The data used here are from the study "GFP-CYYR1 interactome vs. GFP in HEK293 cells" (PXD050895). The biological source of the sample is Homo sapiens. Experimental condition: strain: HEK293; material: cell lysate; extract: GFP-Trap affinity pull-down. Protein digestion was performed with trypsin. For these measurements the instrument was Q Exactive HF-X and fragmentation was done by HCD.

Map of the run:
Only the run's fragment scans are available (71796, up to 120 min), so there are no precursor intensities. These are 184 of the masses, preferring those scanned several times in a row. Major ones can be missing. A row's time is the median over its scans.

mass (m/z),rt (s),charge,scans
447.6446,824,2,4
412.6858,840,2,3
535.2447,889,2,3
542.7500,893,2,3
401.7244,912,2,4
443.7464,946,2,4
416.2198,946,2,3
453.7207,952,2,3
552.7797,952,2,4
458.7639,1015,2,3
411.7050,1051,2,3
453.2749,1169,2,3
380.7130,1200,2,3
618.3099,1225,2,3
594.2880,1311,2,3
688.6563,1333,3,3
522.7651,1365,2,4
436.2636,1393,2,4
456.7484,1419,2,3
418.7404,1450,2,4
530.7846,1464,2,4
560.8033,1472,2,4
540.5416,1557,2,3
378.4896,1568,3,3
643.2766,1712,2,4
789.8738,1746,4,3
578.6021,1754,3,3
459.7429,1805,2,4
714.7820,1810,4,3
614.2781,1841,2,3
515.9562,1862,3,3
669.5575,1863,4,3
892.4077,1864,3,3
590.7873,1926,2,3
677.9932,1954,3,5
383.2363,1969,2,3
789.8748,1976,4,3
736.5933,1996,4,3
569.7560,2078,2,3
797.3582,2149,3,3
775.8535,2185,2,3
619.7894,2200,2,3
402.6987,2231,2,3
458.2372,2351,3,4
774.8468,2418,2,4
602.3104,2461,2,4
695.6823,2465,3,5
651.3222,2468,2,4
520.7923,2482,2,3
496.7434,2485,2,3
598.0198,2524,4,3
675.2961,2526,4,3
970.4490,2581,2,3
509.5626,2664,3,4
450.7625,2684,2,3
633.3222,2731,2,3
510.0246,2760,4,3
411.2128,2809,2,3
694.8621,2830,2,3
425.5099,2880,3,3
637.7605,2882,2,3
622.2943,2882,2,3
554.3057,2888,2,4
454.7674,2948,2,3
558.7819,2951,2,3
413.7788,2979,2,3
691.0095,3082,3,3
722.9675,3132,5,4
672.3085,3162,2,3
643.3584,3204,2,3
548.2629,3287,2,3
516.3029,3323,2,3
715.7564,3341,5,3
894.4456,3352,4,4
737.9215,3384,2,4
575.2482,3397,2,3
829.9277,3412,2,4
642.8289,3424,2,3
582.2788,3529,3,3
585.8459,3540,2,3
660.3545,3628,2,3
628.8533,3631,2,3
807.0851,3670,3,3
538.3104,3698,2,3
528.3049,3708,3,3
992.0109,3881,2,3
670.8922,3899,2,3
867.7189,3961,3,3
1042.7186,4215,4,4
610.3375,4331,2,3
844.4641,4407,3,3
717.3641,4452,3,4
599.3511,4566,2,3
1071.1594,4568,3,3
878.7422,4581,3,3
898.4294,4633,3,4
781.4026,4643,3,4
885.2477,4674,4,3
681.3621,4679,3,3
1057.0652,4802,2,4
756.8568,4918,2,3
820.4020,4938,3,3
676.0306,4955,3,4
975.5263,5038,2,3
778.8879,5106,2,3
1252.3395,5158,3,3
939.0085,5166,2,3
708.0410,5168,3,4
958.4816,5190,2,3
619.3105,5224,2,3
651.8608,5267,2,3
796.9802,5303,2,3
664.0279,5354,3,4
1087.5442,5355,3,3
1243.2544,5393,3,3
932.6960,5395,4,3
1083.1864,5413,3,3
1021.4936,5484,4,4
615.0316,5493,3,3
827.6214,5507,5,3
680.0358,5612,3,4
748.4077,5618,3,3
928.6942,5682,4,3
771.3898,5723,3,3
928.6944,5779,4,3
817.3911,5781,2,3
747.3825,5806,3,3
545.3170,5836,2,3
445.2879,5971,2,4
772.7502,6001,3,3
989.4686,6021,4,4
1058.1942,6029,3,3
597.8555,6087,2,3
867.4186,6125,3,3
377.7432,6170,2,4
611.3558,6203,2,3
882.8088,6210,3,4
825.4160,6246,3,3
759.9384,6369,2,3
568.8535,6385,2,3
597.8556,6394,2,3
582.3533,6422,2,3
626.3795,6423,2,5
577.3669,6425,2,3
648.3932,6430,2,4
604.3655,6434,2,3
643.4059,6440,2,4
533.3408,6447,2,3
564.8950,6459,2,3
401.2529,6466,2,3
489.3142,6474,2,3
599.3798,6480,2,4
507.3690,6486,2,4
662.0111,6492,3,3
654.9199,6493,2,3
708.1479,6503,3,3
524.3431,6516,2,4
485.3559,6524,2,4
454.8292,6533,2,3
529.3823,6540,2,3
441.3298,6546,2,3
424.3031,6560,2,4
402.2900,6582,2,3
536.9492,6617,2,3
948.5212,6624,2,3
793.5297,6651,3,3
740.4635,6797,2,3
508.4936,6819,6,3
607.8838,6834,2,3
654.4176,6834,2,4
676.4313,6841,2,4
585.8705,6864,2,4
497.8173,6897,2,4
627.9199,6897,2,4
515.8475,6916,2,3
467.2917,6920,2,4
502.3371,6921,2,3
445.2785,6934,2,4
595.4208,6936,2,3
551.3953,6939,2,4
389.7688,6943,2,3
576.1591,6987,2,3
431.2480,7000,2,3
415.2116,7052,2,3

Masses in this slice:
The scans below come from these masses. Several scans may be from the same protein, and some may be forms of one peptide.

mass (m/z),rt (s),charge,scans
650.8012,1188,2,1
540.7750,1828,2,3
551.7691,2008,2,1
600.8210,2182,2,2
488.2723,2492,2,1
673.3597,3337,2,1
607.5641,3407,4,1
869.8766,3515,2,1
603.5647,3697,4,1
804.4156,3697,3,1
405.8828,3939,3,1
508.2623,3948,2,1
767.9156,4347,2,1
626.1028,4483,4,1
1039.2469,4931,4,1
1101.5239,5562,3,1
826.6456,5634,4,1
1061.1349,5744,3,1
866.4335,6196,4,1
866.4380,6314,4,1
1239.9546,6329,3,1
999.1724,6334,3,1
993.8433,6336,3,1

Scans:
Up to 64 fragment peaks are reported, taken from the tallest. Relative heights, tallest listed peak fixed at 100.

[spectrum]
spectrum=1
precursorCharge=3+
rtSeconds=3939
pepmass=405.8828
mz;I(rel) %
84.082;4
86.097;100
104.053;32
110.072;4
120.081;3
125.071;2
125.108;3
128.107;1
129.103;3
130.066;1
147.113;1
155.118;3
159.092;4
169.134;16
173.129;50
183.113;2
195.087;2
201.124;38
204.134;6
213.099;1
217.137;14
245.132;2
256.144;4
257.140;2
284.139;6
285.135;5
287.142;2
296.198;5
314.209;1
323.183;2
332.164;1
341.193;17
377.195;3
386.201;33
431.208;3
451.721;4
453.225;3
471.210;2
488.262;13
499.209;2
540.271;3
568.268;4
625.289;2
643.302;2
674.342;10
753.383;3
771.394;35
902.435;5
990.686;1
Fragment matches:
84.082,immonium K-NH3
86.097,immonium L/I
104.053,immonium M
110.072,immonium H
120.081,immonium F
129.103,y1-H2O
147.113,y1
159.092,immonium W
173.129,a2
183.113,b2-H2O
195.087,int. HG
201.124,b2
204.134,y2
217.137,int. LM-CO
245.132,int. LM
256.144,int. PW-CO
257.140,int. FH-CO
284.139,int. PW
285.135,int. FH
296.198,b3-H2O
314.209,b3
323.183,y3-H2O
332.164,int. SLM
341.193,y3
386.201,y6++
431.208,int. PWF
451.721,y7++
488.262,y4
568.268,int. PWFH
625.289,int. PWFHG
674.342,y5
771.394,y6
902.435,y7
Leading candidate: LSLMPWFHGK (99%)

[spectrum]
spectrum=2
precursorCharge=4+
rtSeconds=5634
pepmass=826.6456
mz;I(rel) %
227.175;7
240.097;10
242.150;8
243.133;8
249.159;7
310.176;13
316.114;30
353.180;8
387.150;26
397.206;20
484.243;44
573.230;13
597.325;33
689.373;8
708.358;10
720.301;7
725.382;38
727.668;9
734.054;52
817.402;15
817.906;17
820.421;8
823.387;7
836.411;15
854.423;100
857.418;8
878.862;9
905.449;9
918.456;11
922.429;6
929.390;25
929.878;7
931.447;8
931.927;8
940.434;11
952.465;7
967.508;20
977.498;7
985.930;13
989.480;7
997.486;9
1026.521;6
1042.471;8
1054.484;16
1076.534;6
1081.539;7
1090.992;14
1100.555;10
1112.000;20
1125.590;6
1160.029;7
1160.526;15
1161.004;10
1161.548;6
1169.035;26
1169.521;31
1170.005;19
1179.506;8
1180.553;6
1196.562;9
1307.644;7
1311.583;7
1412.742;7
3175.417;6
Fragment matches:
242.150,int. QI
243.133,int. EL
310.176,y2
316.114,b3
387.150,b4
397.206,y3
484.243,y4
573.230,b5
597.325,y5
708.358,y6-NH3
720.301,b6
725.382,y6
836.411,y7-H2O
854.423,y7
931.447,b16-H2O++
931.927,b16-NH3++
940.434,b16++
967.508,y8
1054.484,b18++
1081.539,y9
1112.000,b19++
1160.029,b20-H2O++
1160.526,b20-NH3++
1169.035,b20++
1196.562,y10
1311.583,y11
Leading candidate: DAEAWFNEKSKELTTEIDN(deam)NIEQISSYK (95%)

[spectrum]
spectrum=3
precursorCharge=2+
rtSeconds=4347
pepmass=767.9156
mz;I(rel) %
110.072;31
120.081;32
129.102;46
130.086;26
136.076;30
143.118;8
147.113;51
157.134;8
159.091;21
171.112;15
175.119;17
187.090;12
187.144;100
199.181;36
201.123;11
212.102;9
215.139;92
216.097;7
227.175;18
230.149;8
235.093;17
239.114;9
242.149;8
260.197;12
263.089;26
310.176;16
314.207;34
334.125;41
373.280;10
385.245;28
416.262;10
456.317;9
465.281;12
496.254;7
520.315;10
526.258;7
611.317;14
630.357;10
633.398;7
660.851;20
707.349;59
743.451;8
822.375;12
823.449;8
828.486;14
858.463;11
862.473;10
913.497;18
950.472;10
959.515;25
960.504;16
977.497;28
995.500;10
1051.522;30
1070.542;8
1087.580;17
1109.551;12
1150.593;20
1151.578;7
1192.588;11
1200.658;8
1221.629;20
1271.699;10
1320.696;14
Fragment matches:
129.102,y1-H2O
130.086,y1-NH3
136.076,immonium Y
143.118,int. VA-CO
147.113,y1
159.091,immonium W
171.112,int. VA
187.144,a2
201.123,int. VT
212.102,int. PN
215.139,b2
230.149,int. TK
310.176,y2
314.207,b3
385.245,b4
496.254,y3
526.258,y8++
611.317,y10++
660.851,y11++
707.349,y5
822.375,y6
828.486,b8
950.472,y7
1051.522,y8
1150.593,y9
1221.629,y10
1320.696,y11
Leading candidate: TIVAVTKDPNWYK (99%)

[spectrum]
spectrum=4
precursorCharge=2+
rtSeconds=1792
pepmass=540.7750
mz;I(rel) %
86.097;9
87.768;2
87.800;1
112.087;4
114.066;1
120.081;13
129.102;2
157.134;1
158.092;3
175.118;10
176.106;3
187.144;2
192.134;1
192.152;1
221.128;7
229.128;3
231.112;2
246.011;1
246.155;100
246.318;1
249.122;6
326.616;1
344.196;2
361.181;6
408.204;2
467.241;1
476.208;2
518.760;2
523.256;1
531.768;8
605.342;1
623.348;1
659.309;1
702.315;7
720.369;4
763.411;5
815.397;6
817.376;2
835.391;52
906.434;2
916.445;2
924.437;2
Fragment matches:
86.097,immonium L/I
112.087,immonium R-NH3
120.081,immonium F
158.092,y1-NH3
175.118,y1
221.128,a2
229.128,y2-NH3
231.112,b2-H2O
246.155,y2
249.122,b2
344.196,b3-H2O
361.181,y3
408.204,y7-NH3++
467.241,y8++
476.208,y4
531.768,precursor-H2O++
605.342,b5
702.315,y6-NH3
720.369,b6
815.397,y7-NH3
817.376,b7-H2O
835.391,b7
906.434,b8
916.445,y8-NH3
Leading candidate: FTISRDN(deam)AR (99%)

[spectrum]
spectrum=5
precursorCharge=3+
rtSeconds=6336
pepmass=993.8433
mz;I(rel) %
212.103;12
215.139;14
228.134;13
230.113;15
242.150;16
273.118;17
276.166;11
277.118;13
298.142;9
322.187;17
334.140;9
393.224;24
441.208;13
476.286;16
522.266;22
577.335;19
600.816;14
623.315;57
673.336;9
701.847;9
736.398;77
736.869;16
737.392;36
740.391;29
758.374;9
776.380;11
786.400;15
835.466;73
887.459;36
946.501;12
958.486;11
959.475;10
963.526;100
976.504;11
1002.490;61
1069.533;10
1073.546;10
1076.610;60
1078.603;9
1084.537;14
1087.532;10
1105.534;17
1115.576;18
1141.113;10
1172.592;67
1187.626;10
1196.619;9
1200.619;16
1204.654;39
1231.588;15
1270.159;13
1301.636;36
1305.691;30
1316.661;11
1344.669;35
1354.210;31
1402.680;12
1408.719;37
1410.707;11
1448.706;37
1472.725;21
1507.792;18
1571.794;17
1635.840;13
Fragment matches:
212.103,int. NP
228.134,int. QV
230.113,int. TQ
242.150,int. QL
273.118,b3
322.187,y2
393.224,y3
441.208,b5
522.266,y4
623.315,y5
736.398,y6
736.869,b13++
786.400,b14++
835.466,y7
946.501,y8-NH3
963.526,y8
1076.610,y9
1187.626,y10-NH3
1204.654,y10
1231.588,b11
1270.159,y21++
1344.669,b12
1354.210,y23++
1408.719,y12
1472.725,b13
1507.792,y13
1571.794,b14
1635.840,y14
Leading candidate: SANPAMQLDRFIQVCTQLQVLTEAFR (99%)
Likely also present: TLSSSTQASLEIDSLFEGIDFYTSITR (3+, m/z 994.49): b2 215.139, y2 276.166, y6 740.391, b8 776.380, y7 887.459, y8 1002.490, b11 1105.534, y9 1115.576, y10 1172.592, y11 1301.636, y12 1448.706

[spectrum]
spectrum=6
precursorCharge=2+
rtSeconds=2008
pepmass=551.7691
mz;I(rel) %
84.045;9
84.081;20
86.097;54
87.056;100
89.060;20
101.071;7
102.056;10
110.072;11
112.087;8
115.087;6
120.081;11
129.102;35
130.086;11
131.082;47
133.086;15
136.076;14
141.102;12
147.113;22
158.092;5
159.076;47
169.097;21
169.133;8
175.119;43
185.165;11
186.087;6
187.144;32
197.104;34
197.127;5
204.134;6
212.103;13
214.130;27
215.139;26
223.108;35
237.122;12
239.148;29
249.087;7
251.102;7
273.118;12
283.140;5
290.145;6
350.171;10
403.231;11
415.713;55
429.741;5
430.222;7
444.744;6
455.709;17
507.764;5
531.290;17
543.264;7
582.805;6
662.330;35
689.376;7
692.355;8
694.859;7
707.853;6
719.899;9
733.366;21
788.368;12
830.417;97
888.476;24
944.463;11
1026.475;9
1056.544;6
Fragment matches:
84.045,immonium Q-NH3
86.097,immonium L/I
87.056,immonium N
101.071,immonium Q
112.087,immonium R-NH3
131.082,a2
158.092,y1-NH3
159.076,b2
175.119,y1
273.118,b3
283.140,int. ANP
290.145,y2
403.231,y3
415.713,y7++
531.290,y4
662.330,y5
733.366,y6
830.417,y7
944.463,y8
Leading candidate: SANPAMQLDR (99%)

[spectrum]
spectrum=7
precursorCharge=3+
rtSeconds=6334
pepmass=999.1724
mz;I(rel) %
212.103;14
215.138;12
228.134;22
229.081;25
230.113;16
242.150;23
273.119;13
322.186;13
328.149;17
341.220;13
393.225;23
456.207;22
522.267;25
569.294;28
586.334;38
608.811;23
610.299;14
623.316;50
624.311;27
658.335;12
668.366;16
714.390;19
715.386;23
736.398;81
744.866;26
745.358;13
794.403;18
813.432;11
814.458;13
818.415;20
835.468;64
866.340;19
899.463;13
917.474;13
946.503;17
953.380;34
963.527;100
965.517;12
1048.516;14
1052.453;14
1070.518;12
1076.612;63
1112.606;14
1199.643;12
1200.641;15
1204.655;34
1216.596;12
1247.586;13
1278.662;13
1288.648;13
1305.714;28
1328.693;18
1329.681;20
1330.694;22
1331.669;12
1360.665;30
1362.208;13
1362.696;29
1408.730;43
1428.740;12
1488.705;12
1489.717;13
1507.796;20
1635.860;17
Against scan 5, this peptide measures about 15.99 Da heavier. Shared peaks include scan 5's y6, y7, y8, y9, y10, y12, y13 and y14. Moved by the same mass, divided by the ion's charge: scan 5's b11 to 1247.586, b12 to 1360.665, b13++ to 744.866, b14++ to 794.403, y23++ to 1362.208.
Fragment matches:
212.103,int. NP
215.138,int. LT
228.134,int. QV
230.113,int. TQ
242.150,int. QL
273.119,b3
322.186,y2
341.220,int. IQV
393.225,y3
522.267,y4
623.316,y5
736.398,y6
744.866,b13++
794.403,b14++
835.468,y7
946.503,y8-NH3
963.527,y8
1076.612,y9
1204.655,y10
1247.586,b11
1305.714,y11
1360.665,b12
1362.208,y23++
1408.730,y12
1507.796,y13
1635.860,y14
Leading candidate: SANPAM(ox)QLDRFIQVCTQLQVLTEAFR (99%)

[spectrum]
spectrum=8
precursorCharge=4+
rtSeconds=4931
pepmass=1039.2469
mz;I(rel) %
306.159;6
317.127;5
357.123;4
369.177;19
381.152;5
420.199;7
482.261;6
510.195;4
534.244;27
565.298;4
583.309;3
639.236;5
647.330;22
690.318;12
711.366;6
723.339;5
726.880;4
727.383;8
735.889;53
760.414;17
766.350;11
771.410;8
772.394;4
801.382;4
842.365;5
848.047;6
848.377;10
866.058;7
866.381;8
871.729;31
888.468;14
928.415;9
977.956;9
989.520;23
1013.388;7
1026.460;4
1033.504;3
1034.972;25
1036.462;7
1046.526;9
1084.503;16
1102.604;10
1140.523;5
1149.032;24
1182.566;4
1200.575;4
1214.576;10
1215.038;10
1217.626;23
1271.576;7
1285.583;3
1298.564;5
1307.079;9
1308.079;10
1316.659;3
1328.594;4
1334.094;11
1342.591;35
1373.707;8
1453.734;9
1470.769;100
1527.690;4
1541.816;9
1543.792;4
Fragment matches:
306.159,y2
317.127,int. MNA
369.177,int. PGVD
381.152,b3
420.199,y3
482.261,int. PGVDL
510.195,b4
534.244,y4
583.309,int. PGVDLT
639.236,b5
647.330,y5
690.318,b18+++
723.339,b19+++
726.880,y13-H2O++
727.383,y13-NH3++
735.889,y13++
760.414,y6
766.350,b20+++
771.410,y14++
848.047,b22+++
848.377,b22+++ isotope
871.729,b23+++
888.468,y7
928.415,b16++
977.956,b17++
989.520,y8
1013.388,b8
1026.460,b18-NH3++
1034.972,b18++
1084.503,b19++
1102.604,y9
1140.523,b20-NH3++
1149.032,b20++
1217.626,y10
1271.576,b22++
1298.564,b23-NH3++
1307.079,b23++
1334.094,b24-NH3++
1342.591,b24++
1373.707,y12
1453.734,y13-NH3
1470.769,y13
1541.816,y14
Leading candidate: NHEEEMKDLRNVSTGDVNVEMNAAPGVDLTQLLNNMR (99%)

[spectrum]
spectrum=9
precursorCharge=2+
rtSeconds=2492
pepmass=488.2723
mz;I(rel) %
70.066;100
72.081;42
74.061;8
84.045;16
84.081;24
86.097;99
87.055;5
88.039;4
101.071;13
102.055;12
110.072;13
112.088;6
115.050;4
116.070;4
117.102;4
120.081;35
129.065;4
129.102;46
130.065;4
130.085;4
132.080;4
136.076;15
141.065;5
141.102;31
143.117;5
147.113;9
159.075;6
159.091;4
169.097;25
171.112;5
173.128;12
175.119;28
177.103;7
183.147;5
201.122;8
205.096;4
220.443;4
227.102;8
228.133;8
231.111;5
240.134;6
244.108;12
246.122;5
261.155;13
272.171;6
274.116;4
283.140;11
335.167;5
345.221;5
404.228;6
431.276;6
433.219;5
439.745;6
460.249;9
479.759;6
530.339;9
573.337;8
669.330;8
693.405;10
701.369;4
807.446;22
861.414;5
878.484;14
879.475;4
Fragment matches:
70.066,immonium P
72.081,immonium V
84.045,immonium Q-NH3
84.081,immonium K-NH3
87.055,immonium N
101.071,immonium Q
112.088,immonium R-NH3
136.076,immonium Y
141.102,a2
169.097,b2
175.119,y1
283.140,b3
404.228,y6++
431.276,y3
439.745,y7++
479.759,precursor-NH3++
530.339,y4
693.405,y5
807.446,y6
878.484,y7
Leading candidate: PANYVQKR (99%)

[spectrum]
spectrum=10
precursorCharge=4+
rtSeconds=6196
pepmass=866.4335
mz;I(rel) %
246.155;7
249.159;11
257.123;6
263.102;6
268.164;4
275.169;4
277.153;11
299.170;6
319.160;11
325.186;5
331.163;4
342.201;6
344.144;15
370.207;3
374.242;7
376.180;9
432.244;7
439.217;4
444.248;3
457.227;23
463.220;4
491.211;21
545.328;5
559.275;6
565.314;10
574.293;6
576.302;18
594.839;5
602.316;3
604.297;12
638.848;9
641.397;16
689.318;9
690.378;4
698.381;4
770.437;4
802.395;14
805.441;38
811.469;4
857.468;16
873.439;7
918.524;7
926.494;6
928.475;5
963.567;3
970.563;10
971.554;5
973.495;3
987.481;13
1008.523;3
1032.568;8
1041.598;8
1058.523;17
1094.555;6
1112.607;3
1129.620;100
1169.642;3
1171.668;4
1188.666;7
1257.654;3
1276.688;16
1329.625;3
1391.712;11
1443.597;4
Fragment matches:
594.839,y10++
963.567,y8
1171.668,y10-NH3
1188.666,y10
Leading candidate: SGSISYTELQQALSQM(ox)GYNLSPQFTQLLVSR (60%)
Likely also present: LDLDFPNLPYLLDGK (2+, m/z 866.96): y3 319.160, b3 342.201, y4 432.244, b4 457.227, y5 545.328, b5 604.297, y7 805.441, y8 918.524, b8 928.475, y9 1032.568, y10 1129.620, y11 1276.688, y12 1391.712

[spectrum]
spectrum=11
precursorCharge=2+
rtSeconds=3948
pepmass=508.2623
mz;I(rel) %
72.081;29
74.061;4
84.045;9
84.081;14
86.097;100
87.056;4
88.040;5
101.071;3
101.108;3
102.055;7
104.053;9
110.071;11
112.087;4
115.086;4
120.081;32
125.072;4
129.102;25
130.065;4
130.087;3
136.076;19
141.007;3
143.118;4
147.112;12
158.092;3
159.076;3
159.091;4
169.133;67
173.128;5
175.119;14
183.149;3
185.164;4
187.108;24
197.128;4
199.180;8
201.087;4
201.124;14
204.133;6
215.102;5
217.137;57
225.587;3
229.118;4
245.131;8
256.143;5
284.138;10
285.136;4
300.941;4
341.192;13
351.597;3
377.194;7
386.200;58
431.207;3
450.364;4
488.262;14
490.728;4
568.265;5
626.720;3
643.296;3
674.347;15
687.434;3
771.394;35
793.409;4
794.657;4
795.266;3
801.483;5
Compared with scan 1, the neutral mass is about 200.12 Da lighter. Recurring here: scan 1's y1, y2, y3, y4, y5, y6 and y6++.
Fragment matches:
84.081,immonium K-NH3
86.097,immonium L/I
101.108,immonium K
104.053,immonium M
110.071,immonium H
120.081,immonium F
129.102,y1-H2O
130.087,y1-NH3
147.112,y1
159.091,immonium W
187.108,y2-NH3
204.133,y2
217.137,a2
245.131,b2
256.143,int. PW-CO
284.138,int. PW
285.136,int. FH
341.192,y3
386.200,y6++
431.207,int. PWF
488.262,y4
568.265,int. PWFH
674.347,y5
771.394,y6
Leading candidate: LMPWFHGK (99%)

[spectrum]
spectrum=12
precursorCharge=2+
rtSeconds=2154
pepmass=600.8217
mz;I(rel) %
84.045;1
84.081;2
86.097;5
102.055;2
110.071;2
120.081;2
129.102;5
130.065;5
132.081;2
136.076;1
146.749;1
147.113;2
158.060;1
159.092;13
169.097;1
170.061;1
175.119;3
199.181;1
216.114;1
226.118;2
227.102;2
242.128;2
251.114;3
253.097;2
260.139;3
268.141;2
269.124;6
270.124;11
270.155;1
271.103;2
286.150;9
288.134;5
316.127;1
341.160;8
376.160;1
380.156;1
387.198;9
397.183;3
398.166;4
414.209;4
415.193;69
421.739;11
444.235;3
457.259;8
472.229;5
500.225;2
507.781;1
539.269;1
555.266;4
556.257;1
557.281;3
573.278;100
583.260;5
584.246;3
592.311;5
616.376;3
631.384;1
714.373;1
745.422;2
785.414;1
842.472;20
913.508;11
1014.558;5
Fragment matches:
84.045,immonium E-H2O
84.081,immonium K-NH3
86.097,immonium L/I
102.055,immonium E
129.102,y1-H2O
147.113,y1
159.092,immonium W
260.139,a2
270.124,b2-H2O
288.134,b2
341.160,b3-H2O
421.739,y7++
457.259,y8++
507.781,y9++
592.311,precursor-NH3++
616.376,y5
745.422,y6
842.472,y7
913.508,y8
1014.558,y9
Leading candidate: WTAPEALREK (99%)

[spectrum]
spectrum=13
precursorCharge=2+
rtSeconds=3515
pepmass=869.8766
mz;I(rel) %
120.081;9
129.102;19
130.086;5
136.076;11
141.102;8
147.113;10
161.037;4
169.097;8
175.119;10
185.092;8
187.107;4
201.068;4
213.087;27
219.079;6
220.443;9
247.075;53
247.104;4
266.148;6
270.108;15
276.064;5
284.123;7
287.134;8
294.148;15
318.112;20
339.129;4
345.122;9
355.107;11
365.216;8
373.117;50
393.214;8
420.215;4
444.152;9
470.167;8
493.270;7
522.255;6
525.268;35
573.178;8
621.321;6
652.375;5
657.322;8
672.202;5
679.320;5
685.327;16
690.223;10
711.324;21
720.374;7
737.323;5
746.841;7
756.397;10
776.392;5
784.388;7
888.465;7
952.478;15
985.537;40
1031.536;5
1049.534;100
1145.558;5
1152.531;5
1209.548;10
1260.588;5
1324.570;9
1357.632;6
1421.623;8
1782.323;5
Fragment matches:
129.102,y1-H2O
130.086,y1-NH3
136.076,immonium Y
141.102,int. AP-CO
147.113,y1
161.037,int. GC
169.097,int. AP
185.092,int. PD-CO
201.068,int. CP
213.087,int. PD
219.079,a2
247.075,b2
266.148,int. PPA
270.108,int. PDG
276.064,int. DGC
284.123,int. DAP
294.148,y2
318.112,b3
365.216,int. PPAV
373.117,int. PDGC
393.214,y3
470.167,int. PDGCP
493.270,y9-CH4SO++
522.255,y4
525.268,y9++
621.321,y5-CH4SO
657.322,int. PPAVYE
672.202,b7-H2O
679.320,y13-CH4SO++
685.327,y5
690.223,b7
711.324,y13++
746.841,y14++
784.388,y6
952.478,y8
985.537,y9-CH4SO
1031.536,y9-H2O
1049.534,y9
1145.558,y11-CH4SO
1152.531,y10
1209.548,y11
1260.588,y12-CH4SO
1324.570,y12
1421.623,y13
Leading candidate: MDAPDGCPPAVYEVM(ox)K (99%)

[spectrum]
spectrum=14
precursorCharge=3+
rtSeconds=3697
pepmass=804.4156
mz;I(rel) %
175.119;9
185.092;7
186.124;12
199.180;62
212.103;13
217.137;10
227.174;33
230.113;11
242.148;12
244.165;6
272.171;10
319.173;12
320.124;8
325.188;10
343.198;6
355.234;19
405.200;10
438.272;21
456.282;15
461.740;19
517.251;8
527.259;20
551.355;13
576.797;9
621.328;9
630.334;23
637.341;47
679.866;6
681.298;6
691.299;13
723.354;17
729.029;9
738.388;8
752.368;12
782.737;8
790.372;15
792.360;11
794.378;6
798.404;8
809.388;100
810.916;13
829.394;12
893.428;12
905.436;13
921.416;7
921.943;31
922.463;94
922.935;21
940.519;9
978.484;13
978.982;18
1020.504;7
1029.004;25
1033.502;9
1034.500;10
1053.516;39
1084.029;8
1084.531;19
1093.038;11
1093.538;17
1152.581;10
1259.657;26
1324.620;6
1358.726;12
Fragment matches:
186.124,int. GK
199.180,a2
212.103,int. QT-H2O
227.174,b2
230.113,int. QT
242.148,int. LQ
319.173,y5++
320.124,int. FGD
325.188,int. LQT-H2O
343.198,int. LQT
355.234,b3
405.200,y7++
438.272,b4-H2O
456.282,b4
461.740,y8++
527.259,y9++
551.355,b5-H2O
576.797,y10++
621.328,b12-H2O++
630.334,b12++
637.341,y5
679.866,b13++
729.029,y20+++
752.368,y6
792.360,y7-NH3
798.404,precursor-H2O+++
809.388,y7
829.394,y15++
893.428,y16++
905.436,y8-NH3
921.943,y17++
922.463,y8
978.484,y18++
978.982,y18++ isotope
1020.504,y19-NH3++
1029.004,y19++
1053.516,y9
1084.029,y20-H2O++
1084.531,y20-NH3++
1093.038,y20++
1093.538,y20++ isotope
1152.581,y10
1259.657,b12
1324.620,y12
1358.726,b13
Leading candidate: LLQTIGKGEFGDVMLGDYRGNK (99%)

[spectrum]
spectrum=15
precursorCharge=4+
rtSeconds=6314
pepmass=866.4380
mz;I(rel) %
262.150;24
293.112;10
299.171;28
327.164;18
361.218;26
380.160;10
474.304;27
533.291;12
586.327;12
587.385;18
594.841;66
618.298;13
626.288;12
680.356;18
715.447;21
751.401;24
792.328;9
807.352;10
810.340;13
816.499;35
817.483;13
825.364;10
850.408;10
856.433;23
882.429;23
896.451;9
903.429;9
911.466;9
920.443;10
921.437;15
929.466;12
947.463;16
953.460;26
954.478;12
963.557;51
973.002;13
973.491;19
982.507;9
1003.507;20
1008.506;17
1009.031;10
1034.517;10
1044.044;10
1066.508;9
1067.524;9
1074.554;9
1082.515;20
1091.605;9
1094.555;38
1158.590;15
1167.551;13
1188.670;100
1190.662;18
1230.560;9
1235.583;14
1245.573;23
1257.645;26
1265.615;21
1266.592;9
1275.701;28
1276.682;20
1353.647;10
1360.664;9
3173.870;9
Fragment matches:
262.150,y2
327.164,b4-H2O
361.218,y3
474.304,y4
586.327,y10-NH3++
587.385,y5
594.841,y10++
715.447,y6
807.352,b8-H2O
816.499,y7
825.364,b8
920.443,b9-H2O
963.557,y8
1034.517,y18-NH3++
1066.508,b10
1091.605,y9
1188.670,y10
1265.615,b12
1275.701,y11
1360.664,b13-H2O
Leading candidate: SGSISYTELQQALSQM(ox)GYNLSPQFTQLLVSR (90%)

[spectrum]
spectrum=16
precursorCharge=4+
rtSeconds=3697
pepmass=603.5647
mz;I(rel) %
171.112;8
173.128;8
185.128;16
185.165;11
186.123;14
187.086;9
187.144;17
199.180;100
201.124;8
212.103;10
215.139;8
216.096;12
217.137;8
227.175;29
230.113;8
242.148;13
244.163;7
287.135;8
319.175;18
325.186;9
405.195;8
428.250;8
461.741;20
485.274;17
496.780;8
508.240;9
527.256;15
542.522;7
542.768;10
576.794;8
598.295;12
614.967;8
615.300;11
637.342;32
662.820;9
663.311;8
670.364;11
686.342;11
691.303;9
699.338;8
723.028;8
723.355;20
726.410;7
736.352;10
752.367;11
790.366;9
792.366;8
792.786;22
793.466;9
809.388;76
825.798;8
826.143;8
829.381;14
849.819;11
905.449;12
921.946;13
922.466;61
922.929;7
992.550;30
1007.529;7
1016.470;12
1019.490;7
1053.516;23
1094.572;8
Same neutral mass as scan 14, in a different charge state and at about the same time. Shared peaks include scan 14's y7++, y8, y8++, y9, y9++, y10++, y15++ and y17++.
Fragment matches:
171.112,int. IG
186.123,int. GK
187.144,int. TI-CO
199.180,a2
212.103,int. QT-H2O
215.139,int. TI
227.175,b2
230.113,int. QT
242.148,int. LQ
319.175,y5++
405.195,y7++
461.741,y8++
527.256,y9++
576.794,y10++
614.967,y17+++
615.300,y17+++ isotope
637.342,y5
662.820,y12++
686.342,y19+++
736.352,y13++
752.367,y6
792.366,y7-NH3
809.388,y7
829.381,y15++
905.449,y8-NH3
921.946,y17++
922.466,y8
1053.516,y9
Leading candidate: LLQTIGKGEFGDVMLGDYRGNK (99%)

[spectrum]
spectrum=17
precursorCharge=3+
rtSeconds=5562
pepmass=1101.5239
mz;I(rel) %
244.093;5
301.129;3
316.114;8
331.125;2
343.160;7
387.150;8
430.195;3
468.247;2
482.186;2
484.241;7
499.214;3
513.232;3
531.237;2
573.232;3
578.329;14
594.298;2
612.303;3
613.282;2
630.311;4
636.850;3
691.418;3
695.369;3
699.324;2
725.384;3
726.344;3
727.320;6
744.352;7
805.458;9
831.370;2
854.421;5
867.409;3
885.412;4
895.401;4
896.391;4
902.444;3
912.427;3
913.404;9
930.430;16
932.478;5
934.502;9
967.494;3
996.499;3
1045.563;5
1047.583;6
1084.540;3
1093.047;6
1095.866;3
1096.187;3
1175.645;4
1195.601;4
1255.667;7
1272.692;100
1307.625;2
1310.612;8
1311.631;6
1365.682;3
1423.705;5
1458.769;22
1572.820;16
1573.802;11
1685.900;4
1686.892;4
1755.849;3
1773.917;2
Against scan 2, the neutral mass is about 1.00 Da lighter. The peaks in common include that scan's b3, b4, b5, y4, y6, y7 and y8.
Fragment matches:
316.114,b3
387.150,b4
484.241,y4
573.232,b5
725.384,y6
854.421,y7
867.409,b15-NH3++
967.494,y8
996.499,y25+++
1095.866,precursor-NH3+++
1195.601,y10
1310.612,y11
1365.682,y23++
1423.705,y12
Leading candidate: DAEAWFNEKSKELTTEIDNNIEQISSYK (90%)
Likely also present: VNESSLNWPQLENIGNFIK (2+, m/z 1101.56): b3 343.160, b4 430.195, y5 578.329, b6 630.311, y6 691.418, b7 744.352, y7 805.458, b8 930.430, y8 934.502, y9 1047.583, y10 1175.645, y11 1272.692, y12 1458.769, y13 1572.820, y14 1685.900

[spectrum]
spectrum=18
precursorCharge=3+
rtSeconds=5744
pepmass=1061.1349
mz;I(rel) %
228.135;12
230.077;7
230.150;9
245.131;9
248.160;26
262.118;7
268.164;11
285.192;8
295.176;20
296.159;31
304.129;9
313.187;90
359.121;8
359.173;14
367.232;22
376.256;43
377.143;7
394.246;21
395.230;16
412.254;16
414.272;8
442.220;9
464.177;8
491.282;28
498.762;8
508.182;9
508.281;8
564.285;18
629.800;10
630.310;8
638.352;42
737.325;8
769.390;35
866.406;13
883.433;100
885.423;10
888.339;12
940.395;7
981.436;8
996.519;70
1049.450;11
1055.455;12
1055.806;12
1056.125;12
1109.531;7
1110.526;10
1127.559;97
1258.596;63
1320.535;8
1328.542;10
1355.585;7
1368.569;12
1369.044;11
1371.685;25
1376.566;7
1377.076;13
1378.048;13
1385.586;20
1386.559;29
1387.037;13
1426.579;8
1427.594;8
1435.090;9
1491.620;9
Fragment matches:
228.135,int. IN
230.077,int. ND
230.150,y2-H2O
245.131,int. LM
248.160,y2
262.118,int. FN
285.192,a3
295.176,b3-H2O
296.159,b3-NH3
304.129,int. S(-h2o)SF
313.187,b3
359.121,int. NDE
359.173,int. MIN
376.256,y3
377.143,int. FND
394.246,b4-H2O
395.230,b4-NH3
412.254,b4
442.220,y7++
464.177,int. SFND
491.282,y4
498.762,y8++
508.182,int. NMFD
564.285,y9++
629.800,y10++
638.352,y5
769.390,y6
866.406,y7-NH3
883.433,y7
996.519,y8
1055.455,precursor-NH3+++
1110.526,y9-NH3
1127.559,y9
1258.596,y10
1328.542,y22++
1371.685,y11
1376.566,y23-H2O++
1377.076,y23-H2O++ isotope
1385.586,y23++
Leading candidate: QALVNCNW(ox)S(-h2o)SFNDETCLMMINMFDKTK (40%)

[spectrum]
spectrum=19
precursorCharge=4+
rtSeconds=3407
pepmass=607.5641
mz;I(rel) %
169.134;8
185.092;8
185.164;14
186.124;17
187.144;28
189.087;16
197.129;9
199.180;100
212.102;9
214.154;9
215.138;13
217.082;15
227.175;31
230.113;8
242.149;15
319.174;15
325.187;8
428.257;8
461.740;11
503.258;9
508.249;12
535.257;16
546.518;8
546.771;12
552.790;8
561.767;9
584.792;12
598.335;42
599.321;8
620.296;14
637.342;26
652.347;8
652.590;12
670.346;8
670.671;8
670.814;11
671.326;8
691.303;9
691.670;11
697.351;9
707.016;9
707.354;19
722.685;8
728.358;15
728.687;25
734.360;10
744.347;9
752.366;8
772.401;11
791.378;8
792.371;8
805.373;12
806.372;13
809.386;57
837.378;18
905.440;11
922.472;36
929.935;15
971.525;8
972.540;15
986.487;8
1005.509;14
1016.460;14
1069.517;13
Against scan 16, the neutral mass is about 16.00 Da heavier. Recurring here: that scan's b2, y5, y5++, y6, y7, y8 and y8++. Shifted by that mass, divided by the ion's charge: that scan's y9 to 1069.517, y9++ to 535.257, y10++ to 584.792, y12++ to 670.814, y13++ to 744.347.
Fragment matches:
186.124,int. GK
187.144,int. TI-CO
197.129,int. TI-H2O
199.180,a2
212.102,int. QT-H2O
214.154,int. LQ-CO
215.138,int. TI
227.175,b2
230.113,int. QT
242.149,int. LQ
319.174,y5++
461.740,y8++
503.258,y9-CH4SO++
535.257,y9++
552.790,y10-CH4SO++
584.792,y10++
620.296,y17+++
637.342,y5
670.814,y12++
691.670,y19+++
734.360,y20+++
744.347,y13++
752.366,y6
791.378,y7-H2O
792.371,y7-NH3
809.386,y7
837.378,y15++
905.440,y8-NH3
922.472,y8
929.935,y17++
986.487,y18++
1005.509,y9-CH4SO
1069.517,y9
Leading candidate: LLQTIGKGEFGDVM(ox)LGDYRGNK (99%)

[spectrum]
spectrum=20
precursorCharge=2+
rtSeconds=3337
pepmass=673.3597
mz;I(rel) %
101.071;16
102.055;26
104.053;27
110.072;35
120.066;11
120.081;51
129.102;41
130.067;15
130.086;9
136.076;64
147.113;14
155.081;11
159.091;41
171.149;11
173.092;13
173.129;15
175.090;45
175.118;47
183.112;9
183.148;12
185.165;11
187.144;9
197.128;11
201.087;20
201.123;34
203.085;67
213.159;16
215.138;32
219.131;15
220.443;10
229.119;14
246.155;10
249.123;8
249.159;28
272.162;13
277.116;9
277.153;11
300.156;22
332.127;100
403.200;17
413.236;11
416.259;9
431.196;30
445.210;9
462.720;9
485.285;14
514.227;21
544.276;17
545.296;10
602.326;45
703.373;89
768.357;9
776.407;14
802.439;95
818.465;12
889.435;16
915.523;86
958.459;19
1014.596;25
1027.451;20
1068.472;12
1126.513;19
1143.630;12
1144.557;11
Fragment matches:
101.071,immonium Q
102.055,immonium E
104.053,immonium M
173.092,int. AE-CO
173.129,int. VT-CO
175.090,a2
175.118,y1
183.112,int. VT-H2O
185.165,int. VL-CO
201.087,int. AE
201.123,int. VT
203.085,b2
213.159,int. VL
229.119,int. EV
300.156,int. AEV
332.127,b3
403.200,a4
413.236,int. AEVL
416.259,y3
431.196,b4
544.276,b5
545.296,y4
602.326,y5
703.373,y6
802.439,y7
915.523,y8
1014.596,y9
1143.630,y10
Leading candidate: MAEVLVTGEQLR (99%)

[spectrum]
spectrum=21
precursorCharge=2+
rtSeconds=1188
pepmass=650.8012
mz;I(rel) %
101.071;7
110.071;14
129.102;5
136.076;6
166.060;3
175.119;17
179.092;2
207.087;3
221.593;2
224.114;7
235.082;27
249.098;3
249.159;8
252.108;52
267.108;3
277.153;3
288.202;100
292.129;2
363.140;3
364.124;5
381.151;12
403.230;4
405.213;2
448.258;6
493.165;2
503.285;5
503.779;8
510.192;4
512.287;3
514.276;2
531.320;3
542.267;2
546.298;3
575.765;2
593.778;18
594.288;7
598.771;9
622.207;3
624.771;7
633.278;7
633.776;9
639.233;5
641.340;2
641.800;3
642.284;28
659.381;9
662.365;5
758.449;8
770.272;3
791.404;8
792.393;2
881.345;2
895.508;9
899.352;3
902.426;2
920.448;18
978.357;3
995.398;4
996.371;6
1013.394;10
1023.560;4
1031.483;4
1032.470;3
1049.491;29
Against scan 8, the neutral mass is about 2853.37 Da lighter. Recurring here: scan 8's b3, b4, b5 and b8.
Fragment matches:
110.071,immonium H
175.119,y1
224.114,a2
235.082,b2-NH3
249.098,int. HE-H2O
252.108,b2
267.108,int. HE
288.202,y2
363.140,b3-H2O
364.124,b3-NH3
381.151,b3
403.230,y3
493.165,b4-NH3
510.192,b4
531.320,y4
593.778,y9++
622.207,b5-NH3
639.233,b5
641.800,precursor-H2O++
642.284,precursor-NH3++
662.365,y5
770.272,b6
791.404,y6
881.345,b7-NH3
920.448,y7
996.371,b8-NH3
1013.394,b8
1031.483,y8-H2O
1032.470,y8-NH3
1049.491,y8
Leading candidate: NHEEEMKDLR (99%)
Likely also present: IYQHVINKER (2+, m/z 650.36): b2 277.153, b3 405.213, b4 542.267, y4 546.298, b5 641.340, y5 659.381, y6 758.449, y7 895.508, y8 1023.560

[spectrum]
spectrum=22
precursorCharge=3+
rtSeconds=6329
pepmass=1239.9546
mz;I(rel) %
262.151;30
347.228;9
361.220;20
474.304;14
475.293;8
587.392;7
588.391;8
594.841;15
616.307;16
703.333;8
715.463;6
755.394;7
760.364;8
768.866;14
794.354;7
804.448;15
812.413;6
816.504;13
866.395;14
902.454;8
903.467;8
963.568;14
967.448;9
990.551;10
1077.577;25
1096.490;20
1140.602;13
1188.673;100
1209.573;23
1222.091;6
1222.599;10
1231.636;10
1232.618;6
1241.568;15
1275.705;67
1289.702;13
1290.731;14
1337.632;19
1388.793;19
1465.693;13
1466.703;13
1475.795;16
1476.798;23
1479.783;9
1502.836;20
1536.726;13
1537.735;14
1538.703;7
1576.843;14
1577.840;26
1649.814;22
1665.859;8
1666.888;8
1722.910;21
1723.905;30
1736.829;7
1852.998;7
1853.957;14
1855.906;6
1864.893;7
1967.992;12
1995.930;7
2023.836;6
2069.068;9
Against scan 15, this peptide measures about 255.12 Da heavier. The peaks in common include scan 15's y3, y4, y5, y7, y8, y10, y10++ and y11.
Fragment matches:
262.151,y2
361.220,y3
474.304,y4
587.392,y5
594.841,y10++
616.307,b6
703.333,b7
760.364,b14-NH3++
768.866,b14++
816.504,y7
866.395,b8
963.568,y8
967.448,b9
1096.490,b10
1188.673,y10
1209.573,b11
1222.091,b22++
1222.599,b22++ isotope
1275.705,y11
1337.632,b12
1388.793,y12
1465.693,b13
1466.703,b13 isotope
1502.836,y13
1536.726,b14
1537.735,b14 isotope
1649.814,b15
1722.910,y15
1723.905,y15 isotope
1736.829,b16
1853.957,y16
1864.893,b17
1995.930,b18
2069.068,y18
Leading candidate: DRSGSISYTELQQALSQMGYNLSPQFTQLLVSR (99%)

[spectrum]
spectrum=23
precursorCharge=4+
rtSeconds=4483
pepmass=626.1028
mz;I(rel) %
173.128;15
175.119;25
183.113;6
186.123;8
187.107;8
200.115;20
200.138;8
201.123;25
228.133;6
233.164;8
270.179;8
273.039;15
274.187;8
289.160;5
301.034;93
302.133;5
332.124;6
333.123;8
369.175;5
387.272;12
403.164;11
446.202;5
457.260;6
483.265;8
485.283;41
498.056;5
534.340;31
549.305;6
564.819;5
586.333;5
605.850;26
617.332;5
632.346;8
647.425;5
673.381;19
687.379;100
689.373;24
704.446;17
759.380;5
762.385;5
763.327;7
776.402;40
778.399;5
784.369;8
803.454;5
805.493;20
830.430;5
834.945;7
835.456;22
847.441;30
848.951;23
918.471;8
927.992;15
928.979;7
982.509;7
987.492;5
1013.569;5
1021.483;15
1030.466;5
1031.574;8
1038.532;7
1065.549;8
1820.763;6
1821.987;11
Fragment matches:
175.119,y1
186.123,b3++
274.187,y2
387.272,y3
534.340,y4
549.305,b9++
564.819,y10++
605.850,b10++
647.425,y5
687.379,b11++
704.446,y6
805.493,y7
848.951,b14++
927.992,b16++
1013.569,y9-H2O
1031.574,y9
Leading candidate: ITREQAERLLYPPETGLFLVR (99%)

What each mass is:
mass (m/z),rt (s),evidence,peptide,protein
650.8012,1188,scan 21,NHEEEMKDLR,"KRT10 (or a close relative), a contaminant"
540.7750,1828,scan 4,FTISRDN(deam)AR,-
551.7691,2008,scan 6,SANPAMQLDR,PEF1
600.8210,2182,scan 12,WTAPEALREK,CSK
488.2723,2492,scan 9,PANYVQKR,CSK
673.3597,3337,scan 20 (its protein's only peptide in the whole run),MAEVLVTGEQLR,DEPTOR (rests on one peptide)
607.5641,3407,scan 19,LLQTIGKGEFGDVM(ox)LGDYRGNK,CSK
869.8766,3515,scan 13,MDAPDGCPPAVYEVM(ox)K,CSK
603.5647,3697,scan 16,LLQTIGKGEFGDVMLGDYRGNK,CSK
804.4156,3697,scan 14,LLQTIGKGEFGDVMLGDYRGNK,CSK
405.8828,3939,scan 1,LSLMPWFHGK,CSK (or a close relative)
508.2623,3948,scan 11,LMPWFHGK,CSK (or a close relative)
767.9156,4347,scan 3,TIVAVTKDPNWYK,CSK
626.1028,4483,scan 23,ITREQAERLLYPPETGLFLVR,CSK
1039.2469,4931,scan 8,NHEEEMKDLRNVSTGDVNVEMNAAPGVDLTQLLNNMR,"KRT10 (or a close relative), a contaminant"
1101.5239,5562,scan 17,DAEAWFNEKSKELTTEIDNNIEQISSYK,"KRT10 (or a close relative), a contaminant"
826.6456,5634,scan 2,DAEAWFNEKSKELTTEIDN(deam)NIEQISSYK,"KRT10 (or a close relative), a contaminant"
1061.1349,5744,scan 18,QALVNCNW(ox)S(-h2o)SFNDETCLMMINMFDKTK (only a guess),"PEF1, if the peptide is right"
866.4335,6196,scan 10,SGSISYTELQQALSQM(ox)GYNLSPQFTQLLVSR (uncertain),"PEF1, if the peptide is right"
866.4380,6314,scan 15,SGSISYTELQQALSQM(ox)GYNLSPQFTQLLVSR,PEF1
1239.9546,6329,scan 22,DRSGSISYTELQQALSQMGYNLSPQFTQLLVSR,PEF1
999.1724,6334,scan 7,SANPAM(ox)QLDRFIQVCTQLQVLTEAFR,PEF1
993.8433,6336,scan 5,SANPAMQLDRFIQVCTQLQVLTEAFR,PEF1

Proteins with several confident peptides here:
- Scans 1, 3, 9, 11, 12, 13, 14, 16, 19 and 23: 8 peptides of Tyrosine-protein kinase CSK (CSK, P41240). These scans cover residues 37-49, 61-68, 77-107, 197-218, 352-361 and 405-420 of its 450 residues. 2 of the peptides could also come from a close relative.
- Scans 2, 8, 17 and 21: 3 peptides of Keratin, type I cytoskeletal 10 (KRT10, P13645), a common contaminant. These scans cover residues 286-322 and 335-362 of its 584 residues.
- Scans 5, 6, 7, 15 and 22: 4 peptides of Peflin (PEF1, Q9UBV8). These scans cover residues 196-228 and 233-258 of its 284 residues. Scans 10 and 18 may belong here too.